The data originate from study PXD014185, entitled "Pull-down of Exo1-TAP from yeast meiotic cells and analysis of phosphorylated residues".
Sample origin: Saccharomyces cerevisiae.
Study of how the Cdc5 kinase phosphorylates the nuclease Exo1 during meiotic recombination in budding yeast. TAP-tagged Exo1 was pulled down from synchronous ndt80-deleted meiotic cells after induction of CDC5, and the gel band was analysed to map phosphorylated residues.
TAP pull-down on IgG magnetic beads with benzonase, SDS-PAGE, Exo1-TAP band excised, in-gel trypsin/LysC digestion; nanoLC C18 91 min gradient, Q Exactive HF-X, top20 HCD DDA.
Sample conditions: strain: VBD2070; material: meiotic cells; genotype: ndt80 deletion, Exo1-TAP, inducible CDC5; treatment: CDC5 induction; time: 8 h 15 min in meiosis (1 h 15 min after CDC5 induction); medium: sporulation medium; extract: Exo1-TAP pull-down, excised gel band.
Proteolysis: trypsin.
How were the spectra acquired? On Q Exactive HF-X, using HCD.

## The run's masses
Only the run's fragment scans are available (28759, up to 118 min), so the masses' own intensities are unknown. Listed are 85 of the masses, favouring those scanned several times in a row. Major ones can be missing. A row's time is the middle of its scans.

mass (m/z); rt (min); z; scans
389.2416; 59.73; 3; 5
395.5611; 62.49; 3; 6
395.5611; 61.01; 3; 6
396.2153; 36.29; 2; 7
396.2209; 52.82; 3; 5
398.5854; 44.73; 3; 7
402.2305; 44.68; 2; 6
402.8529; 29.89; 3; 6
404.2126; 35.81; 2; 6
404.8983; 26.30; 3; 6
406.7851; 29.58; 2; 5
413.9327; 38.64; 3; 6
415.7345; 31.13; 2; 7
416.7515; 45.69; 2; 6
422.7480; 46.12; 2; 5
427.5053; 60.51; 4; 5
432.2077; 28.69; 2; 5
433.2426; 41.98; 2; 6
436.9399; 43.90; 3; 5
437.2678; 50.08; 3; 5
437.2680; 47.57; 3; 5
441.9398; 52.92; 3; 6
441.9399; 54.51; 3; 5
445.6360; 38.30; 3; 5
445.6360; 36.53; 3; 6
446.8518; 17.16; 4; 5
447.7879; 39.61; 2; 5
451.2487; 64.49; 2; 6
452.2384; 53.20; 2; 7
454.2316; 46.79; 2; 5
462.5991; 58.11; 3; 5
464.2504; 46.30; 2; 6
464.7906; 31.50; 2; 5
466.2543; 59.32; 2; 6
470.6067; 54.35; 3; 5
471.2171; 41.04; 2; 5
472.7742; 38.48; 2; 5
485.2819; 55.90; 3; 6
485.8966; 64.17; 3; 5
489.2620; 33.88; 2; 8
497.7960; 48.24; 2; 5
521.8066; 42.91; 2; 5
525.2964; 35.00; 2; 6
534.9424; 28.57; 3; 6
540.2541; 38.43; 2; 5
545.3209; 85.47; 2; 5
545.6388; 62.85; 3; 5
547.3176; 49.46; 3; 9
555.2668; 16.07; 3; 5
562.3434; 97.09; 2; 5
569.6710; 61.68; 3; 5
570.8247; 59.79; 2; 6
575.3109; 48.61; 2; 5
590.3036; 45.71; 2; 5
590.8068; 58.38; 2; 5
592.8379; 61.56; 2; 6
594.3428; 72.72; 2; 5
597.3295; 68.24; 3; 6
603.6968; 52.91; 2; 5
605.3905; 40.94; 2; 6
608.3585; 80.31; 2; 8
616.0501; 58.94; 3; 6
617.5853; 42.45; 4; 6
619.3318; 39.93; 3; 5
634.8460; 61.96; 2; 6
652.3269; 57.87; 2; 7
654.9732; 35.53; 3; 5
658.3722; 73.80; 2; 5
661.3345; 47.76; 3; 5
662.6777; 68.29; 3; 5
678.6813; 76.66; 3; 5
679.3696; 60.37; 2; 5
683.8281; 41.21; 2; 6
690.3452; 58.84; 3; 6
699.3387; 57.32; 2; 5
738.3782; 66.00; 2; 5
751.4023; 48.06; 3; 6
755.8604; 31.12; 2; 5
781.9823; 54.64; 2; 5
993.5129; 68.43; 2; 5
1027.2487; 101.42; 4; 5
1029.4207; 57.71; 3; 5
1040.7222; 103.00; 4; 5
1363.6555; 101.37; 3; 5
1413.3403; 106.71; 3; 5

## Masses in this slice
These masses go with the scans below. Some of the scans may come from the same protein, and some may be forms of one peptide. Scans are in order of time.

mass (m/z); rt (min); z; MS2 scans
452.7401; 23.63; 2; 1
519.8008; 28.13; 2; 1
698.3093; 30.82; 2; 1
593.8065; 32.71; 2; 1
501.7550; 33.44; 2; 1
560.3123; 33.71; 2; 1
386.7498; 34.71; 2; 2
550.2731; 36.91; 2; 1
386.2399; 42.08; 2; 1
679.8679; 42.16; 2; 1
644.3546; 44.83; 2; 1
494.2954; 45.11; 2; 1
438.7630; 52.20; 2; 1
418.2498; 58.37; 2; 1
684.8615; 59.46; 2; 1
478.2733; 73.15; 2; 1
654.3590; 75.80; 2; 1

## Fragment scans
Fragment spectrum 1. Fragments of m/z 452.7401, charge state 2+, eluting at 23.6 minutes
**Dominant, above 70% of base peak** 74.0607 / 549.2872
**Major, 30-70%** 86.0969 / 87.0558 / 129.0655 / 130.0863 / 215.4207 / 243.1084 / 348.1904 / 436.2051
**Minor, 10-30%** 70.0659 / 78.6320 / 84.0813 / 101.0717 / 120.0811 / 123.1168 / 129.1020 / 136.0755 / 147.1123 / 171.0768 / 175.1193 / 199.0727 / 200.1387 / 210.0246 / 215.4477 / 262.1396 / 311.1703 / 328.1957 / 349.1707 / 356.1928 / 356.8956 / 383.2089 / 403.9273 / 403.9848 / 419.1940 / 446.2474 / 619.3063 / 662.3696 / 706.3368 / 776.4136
Candidate: AGNIISSDK
P(correct): 0.99
Fragment annotation: 84.0813 is K-NH3 immonium; 86.0969 is L/I immonium; 87.0558 is N immonium; 101.0717 is a2; 129.0655 is b2; 129.1020 is y1-H2O; 130.0863 is y1-NH3; 147.1123 is y1; 243.1084 is b3; 262.1396 is y2; 328.1957 is a4; 349.1707 is y3; 356.1928 is b4; 436.2051 is y4; 549.2872 is y5; 662.3696 is y6; 776.4136 is y7

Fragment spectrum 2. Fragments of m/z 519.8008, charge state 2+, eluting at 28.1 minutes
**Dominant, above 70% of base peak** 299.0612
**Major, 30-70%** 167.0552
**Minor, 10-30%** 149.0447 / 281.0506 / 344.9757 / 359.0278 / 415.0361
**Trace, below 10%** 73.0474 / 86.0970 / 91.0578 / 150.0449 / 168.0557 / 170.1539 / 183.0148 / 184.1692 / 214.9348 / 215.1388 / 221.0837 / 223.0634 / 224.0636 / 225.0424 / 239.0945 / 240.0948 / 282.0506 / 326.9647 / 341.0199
Candidate: LENLHVVSK
P(correct): 0.60
Fragment annotation: 86.0970 is L/I immonium; 215.1388 is a2

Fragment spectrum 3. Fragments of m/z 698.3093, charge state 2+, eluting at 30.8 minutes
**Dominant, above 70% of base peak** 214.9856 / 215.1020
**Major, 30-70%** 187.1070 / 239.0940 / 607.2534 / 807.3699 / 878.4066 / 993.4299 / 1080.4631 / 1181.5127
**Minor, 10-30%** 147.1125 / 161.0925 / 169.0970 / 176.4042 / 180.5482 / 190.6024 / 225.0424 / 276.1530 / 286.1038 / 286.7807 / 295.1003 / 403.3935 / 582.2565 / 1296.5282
Candidate: VDTSDASLSEDEK
P(correct): 0.99
Fragment annotation: 147.1125 is y1; 187.1070 is a2; 215.1020 is b2; 276.1530 is y2; 582.2565 is y11-H2O++; 607.2534 is y5; 807.3699 is y7; 878.4066 is y8; 993.4299 is y9; 1080.4631 is y10; 1181.5127 is y11; 1296.5282 is y12

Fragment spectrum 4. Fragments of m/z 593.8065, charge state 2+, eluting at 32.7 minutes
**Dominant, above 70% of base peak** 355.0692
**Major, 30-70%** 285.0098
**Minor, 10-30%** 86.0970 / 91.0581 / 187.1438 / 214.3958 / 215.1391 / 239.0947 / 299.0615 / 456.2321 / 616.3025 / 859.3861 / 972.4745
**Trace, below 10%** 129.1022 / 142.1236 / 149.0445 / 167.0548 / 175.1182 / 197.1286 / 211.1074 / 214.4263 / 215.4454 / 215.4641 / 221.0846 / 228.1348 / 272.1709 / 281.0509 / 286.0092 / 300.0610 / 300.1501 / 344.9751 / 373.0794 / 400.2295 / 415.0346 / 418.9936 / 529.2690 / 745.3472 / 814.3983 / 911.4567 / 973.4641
Candidate: LTLNESEQPR
P(correct): 0.99
Fragment annotation: 86.0970 is L/I immonium; 175.1182 is y1; 187.1438 is a2; 197.1286 is b2-H2O; 215.1391 is b2; 272.1709 is y2; 400.2295 is y3; 529.2690 is y4; 616.3025 is y5; 745.3472 is y6; 859.3861 is y7; 972.4745 is y8

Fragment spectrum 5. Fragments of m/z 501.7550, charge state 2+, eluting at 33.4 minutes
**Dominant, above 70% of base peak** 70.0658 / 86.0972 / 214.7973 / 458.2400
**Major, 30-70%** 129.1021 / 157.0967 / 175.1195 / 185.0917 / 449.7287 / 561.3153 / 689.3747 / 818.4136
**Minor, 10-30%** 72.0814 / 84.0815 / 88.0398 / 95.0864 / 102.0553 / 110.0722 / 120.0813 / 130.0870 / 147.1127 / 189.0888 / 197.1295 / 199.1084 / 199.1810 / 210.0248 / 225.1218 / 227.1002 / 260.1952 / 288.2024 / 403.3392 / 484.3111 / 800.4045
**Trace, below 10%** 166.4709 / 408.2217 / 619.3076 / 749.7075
Candidate: SPEQC[+57.0215]ILR
P(correct): 0.99
Fragment annotation: 70.0658 is P immonium; 86.0972 is L/I immonium; 102.0553 is E immonium; 157.0967 is a2; 175.1195 is y1; 185.0917 is b2; 199.1084 is internal PE-CO; 227.1002 is internal PE; 288.2024 is y2; 449.7287 is y7-NH3++; 458.2400 is y7++; 561.3153 is y4; 689.3747 is y5; 800.4045 is y6-H2O; 818.4136 is y6

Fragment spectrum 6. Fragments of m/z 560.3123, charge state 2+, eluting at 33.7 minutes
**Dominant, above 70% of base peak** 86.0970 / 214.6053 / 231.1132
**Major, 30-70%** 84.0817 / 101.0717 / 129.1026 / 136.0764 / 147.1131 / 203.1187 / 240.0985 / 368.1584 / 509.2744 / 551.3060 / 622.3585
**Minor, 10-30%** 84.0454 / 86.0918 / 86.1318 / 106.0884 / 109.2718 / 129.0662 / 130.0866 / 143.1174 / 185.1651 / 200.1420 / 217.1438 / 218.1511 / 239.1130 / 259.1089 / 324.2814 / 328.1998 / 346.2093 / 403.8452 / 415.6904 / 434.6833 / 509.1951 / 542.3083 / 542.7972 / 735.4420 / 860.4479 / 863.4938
Candidate: QQQLLYQAK
P(correct): 0.99
Fragment annotation: 84.0454 is Q-NH3 immonium; 84.0817 is K-NH3 immonium; 86.0970 is L/I immonium; 101.0717 is a1; 129.1026 is y1-H2O; 130.0866 is y1-NH3; 136.0764 is Y immonium; 147.1131 is y1; 200.1420 is y2-H2O; 218.1511 is y2; 239.1130 is b2-H2O; 240.0985 is b2-NH3; 328.1998 is y3-H2O; 346.2093 is y3; 368.1584 is b3-NH3; 509.2744 is y4; 551.3060 is prec-H2O++; 622.3585 is y5; 735.4420 is y6; 863.4938 is y7

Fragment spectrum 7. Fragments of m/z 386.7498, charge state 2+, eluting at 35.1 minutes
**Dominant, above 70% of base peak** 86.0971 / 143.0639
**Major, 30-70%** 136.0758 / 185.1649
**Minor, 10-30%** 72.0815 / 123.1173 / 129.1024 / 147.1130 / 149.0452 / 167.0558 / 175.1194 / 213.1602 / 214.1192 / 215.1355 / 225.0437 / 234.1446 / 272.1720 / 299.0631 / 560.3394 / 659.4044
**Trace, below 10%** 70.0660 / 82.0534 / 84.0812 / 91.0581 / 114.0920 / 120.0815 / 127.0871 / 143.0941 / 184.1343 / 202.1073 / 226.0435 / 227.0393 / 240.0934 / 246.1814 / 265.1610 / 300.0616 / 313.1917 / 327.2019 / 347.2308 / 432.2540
Candidate: IVNVLSK
P(correct): 0.90
Fragment annotation: 72.0815 is V immonium; 84.0812 is K-NH3 immonium; 86.0971 is L/I immonium; 129.1024 is y1-H2O; 147.1130 is y1; 185.1649 is a2; 213.1602 is b2; 214.1192 is internal VN; 215.1355 is y4-NH3++; 234.1446 is y2; 327.2019 is b3; 347.2308 is y3; 560.3394 is y5; 659.4044 is y6

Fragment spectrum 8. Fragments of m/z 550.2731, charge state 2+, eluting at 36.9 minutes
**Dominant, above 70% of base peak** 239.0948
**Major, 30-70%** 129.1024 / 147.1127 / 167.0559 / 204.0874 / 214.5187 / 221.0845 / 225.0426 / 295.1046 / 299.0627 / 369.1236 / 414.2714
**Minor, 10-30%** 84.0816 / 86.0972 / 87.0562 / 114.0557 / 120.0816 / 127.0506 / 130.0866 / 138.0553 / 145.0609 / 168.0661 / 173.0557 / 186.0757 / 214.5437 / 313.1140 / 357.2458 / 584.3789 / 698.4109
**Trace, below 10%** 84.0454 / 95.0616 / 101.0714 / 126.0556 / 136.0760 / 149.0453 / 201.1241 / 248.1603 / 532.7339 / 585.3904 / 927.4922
Candidate: GDNDNGLGPLK
P(correct): 0.99
Fragment annotation: 84.0816 is K-NH3 immonium; 86.0972 is L/I immonium; 87.0562 is N immonium; 129.1024 is y1-H2O; 130.0866 is y1-NH3; 145.0609 is a2; 147.1127 is y1; 173.0557 is b2; 357.2458 is y3; 414.2714 is y4; 584.3789 is y6; 698.4109 is y7; 927.4922 is y9

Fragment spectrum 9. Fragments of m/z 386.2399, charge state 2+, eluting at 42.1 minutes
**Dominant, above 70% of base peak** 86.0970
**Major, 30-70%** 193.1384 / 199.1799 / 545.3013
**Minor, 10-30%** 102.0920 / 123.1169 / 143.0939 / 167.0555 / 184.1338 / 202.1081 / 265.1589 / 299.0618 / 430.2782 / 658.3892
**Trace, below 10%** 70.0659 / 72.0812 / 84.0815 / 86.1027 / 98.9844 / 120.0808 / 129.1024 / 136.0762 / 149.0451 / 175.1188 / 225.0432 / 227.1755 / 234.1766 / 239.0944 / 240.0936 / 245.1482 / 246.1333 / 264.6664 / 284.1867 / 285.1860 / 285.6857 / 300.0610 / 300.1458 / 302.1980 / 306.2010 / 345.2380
Candidate: ILDVVGR
P(correct): 0.65
Fragment annotation: 72.0812 is V immonium; 86.0970 is L/I immonium; 175.1188 is y1; 199.1799 is a2; 227.1755 is b2; 430.2782 is y4; 545.3013 is y5; 658.3892 is y6

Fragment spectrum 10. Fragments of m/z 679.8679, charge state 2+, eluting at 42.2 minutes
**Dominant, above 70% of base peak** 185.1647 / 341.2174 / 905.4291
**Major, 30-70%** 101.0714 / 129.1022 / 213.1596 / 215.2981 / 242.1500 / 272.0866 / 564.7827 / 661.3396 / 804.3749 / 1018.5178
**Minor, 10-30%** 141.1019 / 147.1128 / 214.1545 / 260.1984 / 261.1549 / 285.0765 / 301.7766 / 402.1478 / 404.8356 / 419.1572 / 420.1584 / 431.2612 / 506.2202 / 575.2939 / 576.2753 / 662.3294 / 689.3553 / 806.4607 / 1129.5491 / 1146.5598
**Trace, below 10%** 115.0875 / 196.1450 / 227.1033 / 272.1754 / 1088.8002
Candidate: VLQITDNGSGINK
P(correct): 0.99
Fragment annotation: 101.0714 is Q immonium; 129.1022 is y1-H2O; 147.1128 is y1; 185.1647 is a2; 213.1596 is b2; 214.1545 is internal LQ-CO; 242.1500 is internal LQ; 261.1549 is y2; 341.2174 is b3; 431.2612 is y4; 564.7827 is y11-H2O++; 689.3553 is y7; 804.3749 is y8; 905.4291 is y9; 1018.5178 is y10; 1129.5491 is y11-NH3; 1146.5598 is y11

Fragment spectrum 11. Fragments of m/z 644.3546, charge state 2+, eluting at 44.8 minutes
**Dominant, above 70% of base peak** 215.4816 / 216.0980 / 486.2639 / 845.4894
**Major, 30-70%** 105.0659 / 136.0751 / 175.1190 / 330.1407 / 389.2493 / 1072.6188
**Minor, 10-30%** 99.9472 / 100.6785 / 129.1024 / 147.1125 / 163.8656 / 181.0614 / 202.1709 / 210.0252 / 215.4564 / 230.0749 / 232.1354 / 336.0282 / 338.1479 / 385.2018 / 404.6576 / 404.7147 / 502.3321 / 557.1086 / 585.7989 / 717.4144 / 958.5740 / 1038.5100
Candidate: SQNLQNTITLR
P(correct): 0.99
Fragment annotation: 175.1190 is y1; 216.0980 is b2; 330.1407 is b3; 389.2493 is y3; 502.3321 is y4; 717.4144 is y6; 845.4894 is y7; 958.5740 is y8; 1072.6188 is y9

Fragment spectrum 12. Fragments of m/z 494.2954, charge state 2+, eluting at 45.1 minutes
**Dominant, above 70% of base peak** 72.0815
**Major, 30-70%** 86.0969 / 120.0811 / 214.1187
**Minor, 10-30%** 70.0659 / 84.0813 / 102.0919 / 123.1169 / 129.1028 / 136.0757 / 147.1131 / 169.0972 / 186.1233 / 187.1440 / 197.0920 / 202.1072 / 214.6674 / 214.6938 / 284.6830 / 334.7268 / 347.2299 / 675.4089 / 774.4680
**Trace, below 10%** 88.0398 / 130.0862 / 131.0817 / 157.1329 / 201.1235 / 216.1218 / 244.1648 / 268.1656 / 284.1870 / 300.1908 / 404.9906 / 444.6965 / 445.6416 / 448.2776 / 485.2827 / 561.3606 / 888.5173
Candidate: VNVNLTSIK
P(correct): 0.99
Fragment annotation: 72.0815 is V immonium; 84.0813 is K-NH3 immonium; 86.0969 is L/I immonium; 129.1028 is y1-H2O; 130.0862 is y1-NH3; 147.1131 is y1; 186.1233 is a2; 197.0920 is b2-NH3; 201.1235 is internal SI; 214.1187 is b2; 347.2299 is y3; 448.2776 is y4; 561.3606 is y5; 675.4089 is y6; 774.4680 is y7; 888.5173 is y8

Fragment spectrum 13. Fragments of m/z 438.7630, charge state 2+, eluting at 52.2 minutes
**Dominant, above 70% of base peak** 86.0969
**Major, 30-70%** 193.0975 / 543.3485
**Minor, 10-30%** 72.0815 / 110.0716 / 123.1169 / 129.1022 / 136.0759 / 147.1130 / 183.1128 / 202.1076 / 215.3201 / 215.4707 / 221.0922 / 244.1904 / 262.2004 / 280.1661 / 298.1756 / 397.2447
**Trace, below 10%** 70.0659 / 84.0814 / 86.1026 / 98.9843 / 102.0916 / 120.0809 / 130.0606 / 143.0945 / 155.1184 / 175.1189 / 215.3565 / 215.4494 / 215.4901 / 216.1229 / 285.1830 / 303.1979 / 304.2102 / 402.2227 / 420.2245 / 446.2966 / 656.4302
Candidate: GYIPSLVK
P(correct): 0.70
Fragment annotation: 70.0659 is P immonium; 72.0815 is V immonium; 84.0814 is K-NH3 immonium; 86.0969 is L/I immonium; 129.1022 is y1-H2O; 136.0759 is Y immonium; 147.1130 is y1; 193.0975 is a2; 221.0922 is b2; 280.1661 is internal IPS-H2O; 298.1756 is internal IPS; 397.2447 is internal PSLV; 446.2966 is y4; 543.3485 is y5; 656.4302 is y6

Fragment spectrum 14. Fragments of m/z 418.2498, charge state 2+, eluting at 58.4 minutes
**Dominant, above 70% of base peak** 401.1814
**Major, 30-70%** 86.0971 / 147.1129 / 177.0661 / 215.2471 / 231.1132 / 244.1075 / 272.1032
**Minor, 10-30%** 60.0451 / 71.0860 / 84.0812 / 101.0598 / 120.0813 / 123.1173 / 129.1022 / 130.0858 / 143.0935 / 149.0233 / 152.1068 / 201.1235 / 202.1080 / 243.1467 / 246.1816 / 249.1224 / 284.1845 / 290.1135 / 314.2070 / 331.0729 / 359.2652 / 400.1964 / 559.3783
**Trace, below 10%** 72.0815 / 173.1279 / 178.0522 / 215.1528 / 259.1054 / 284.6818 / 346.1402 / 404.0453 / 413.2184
Candidate: EFSLLVK
P(correct): 0.95
Fragment annotation: 60.0451 is S immonium; 72.0815 is V immonium; 84.0812 is K-NH3 immonium; 86.0971 is L/I immonium; 120.0813 is F immonium; 129.1022 is y1-H2O; 130.0858 is y1-NH3; 147.1129 is y1; 246.1816 is y2; 249.1224 is a2; 259.1054 is b2-H2O; 314.2070 is internal SLL; 346.1402 is b3-H2O; 359.2652 is y3; 559.3783 is y5

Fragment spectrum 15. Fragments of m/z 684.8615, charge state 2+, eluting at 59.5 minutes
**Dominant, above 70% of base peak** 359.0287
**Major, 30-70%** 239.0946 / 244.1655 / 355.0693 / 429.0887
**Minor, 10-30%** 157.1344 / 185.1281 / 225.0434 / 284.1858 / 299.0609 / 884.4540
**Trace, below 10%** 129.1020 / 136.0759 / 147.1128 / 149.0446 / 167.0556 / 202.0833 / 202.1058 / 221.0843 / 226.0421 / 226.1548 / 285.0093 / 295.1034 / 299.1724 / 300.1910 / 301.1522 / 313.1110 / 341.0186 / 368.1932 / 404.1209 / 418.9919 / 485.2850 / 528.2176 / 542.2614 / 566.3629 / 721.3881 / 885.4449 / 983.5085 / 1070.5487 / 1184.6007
Candidate: ALNSVYSNYLPK
P(correct): 0.98
Fragment annotation: 129.1020 is y1-H2O; 136.0759 is Y immonium; 147.1128 is y1; 157.1344 is a2; 185.1281 is b2; 226.1548 is y2-H2O; 244.1655 is y2; 299.1724 is b3; 301.1522 is internal NSV; 368.1932 is b4-H2O; 721.3881 is y6; 884.4540 is y7; 983.5085 is y8; 1070.5487 is y9; 1184.6007 is y10

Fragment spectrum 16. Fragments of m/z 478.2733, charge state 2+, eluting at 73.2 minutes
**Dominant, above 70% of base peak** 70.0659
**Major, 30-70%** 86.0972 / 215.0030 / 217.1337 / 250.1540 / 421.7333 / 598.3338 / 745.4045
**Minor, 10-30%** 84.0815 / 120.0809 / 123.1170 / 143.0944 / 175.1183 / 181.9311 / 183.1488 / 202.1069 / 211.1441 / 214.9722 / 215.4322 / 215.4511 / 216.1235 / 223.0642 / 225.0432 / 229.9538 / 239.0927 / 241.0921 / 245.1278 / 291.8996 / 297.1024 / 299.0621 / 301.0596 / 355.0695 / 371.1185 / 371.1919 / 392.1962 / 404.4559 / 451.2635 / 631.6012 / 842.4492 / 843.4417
Candidate: LPFFIYR
P(correct): 0.95
Fragment annotation: 70.0659 is P immonium; 86.0972 is L/I immonium; 120.0809 is F immonium; 175.1183 is y1; 183.1488 is a2; 211.1441 is b2; 217.1337 is internal PF-CO; 245.1278 is internal PF; 392.1962 is internal PFF; 421.7333 is y6++; 451.2635 is y3; 598.3338 is y4; 745.4045 is y5; 842.4492 is y6

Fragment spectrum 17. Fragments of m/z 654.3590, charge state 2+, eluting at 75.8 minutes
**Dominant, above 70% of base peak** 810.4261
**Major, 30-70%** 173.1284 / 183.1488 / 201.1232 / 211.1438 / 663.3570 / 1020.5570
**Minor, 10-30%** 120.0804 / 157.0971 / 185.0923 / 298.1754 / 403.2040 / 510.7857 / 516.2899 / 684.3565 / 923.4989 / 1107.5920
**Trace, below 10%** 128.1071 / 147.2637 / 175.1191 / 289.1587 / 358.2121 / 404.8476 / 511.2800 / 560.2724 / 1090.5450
Candidate: SISPIFFINNR
P(correct): 0.99
Fragment annotation: 120.0804 is F immonium; 157.0971 is internal SP-CO; 173.1284 is a2; 175.1191 is y1; 183.1488 is internal PI-CO; 185.0923 is internal SP; 201.1232 is b2; 211.1438 is internal PI; 289.1587 is y2; 298.1754 is internal ISP; 358.2121 is internal PIF; 403.2040 is y3; 510.7857 is y8++; 516.2899 is y4; 663.3570 is y5; 810.4261 is y6; 923.4989 is y7; 1020.5570 is y8; 1107.5920 is y9

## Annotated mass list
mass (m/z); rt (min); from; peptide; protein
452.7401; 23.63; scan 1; AGNIISSDK; SIN4
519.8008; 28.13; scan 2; LENLHVVSK (uncertain); SIN4, if the peptide is right
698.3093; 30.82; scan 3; VDTSDASLSEDEK; MLH1
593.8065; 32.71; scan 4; LTLNESEQPR; MLH1
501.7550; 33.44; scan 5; SPEQC[+57.0215]ILR; SWI3
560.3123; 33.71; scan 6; QQQLLYQAK; CST9
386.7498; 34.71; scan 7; IVNVLSK; SWI3
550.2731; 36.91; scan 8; GDNDNGLGPLK; SWI3
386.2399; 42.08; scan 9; ILDVVGR (uncertain); MLH1, if the peptide is right
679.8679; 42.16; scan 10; VLQITDNGSGINK; MLH1
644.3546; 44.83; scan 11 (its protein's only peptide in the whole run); SQNLQNTITLR; YJL070C (rests on one peptide)
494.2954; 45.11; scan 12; VNVNLTSIK; MLH1
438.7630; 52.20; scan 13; GYIPSLVK (uncertain); MLH1, if the peptide is right
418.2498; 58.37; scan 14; EFSLLVK; SIN4
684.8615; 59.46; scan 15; ALNSVYSNYLPK; MLH1
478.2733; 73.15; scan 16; LPFFIYR; MLH1
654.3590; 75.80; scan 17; SISPIFFINNR; MLH1

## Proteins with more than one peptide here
- Scans 1 and 14: 2 peptides of Mediator of RNA polymerase II transcription subunit 16 (SIN4, P32259). These scans cover residues 815-821 and 935-943 of its 974 residues. Scan 2 may belong here too.
- Scans 3, 4, 10, 12, 15, 16 and 17: 7 peptides of DNA mismatch repair protein MLH1 (MLH1, P38920). These scans cover residues 55-67, 255-265, 275-286, 447-456, 507-515, 666-672 and 705-717 of its 769 residues. Scans 9 and 13 may belong here too.
- Scans 5, 7 and 8: 3 peptides of SWI/SNF complex subunit SWI3 (SWI3, P32591). These scans cover residues 557-564, 583-593 and 736-742 of its 825 residues.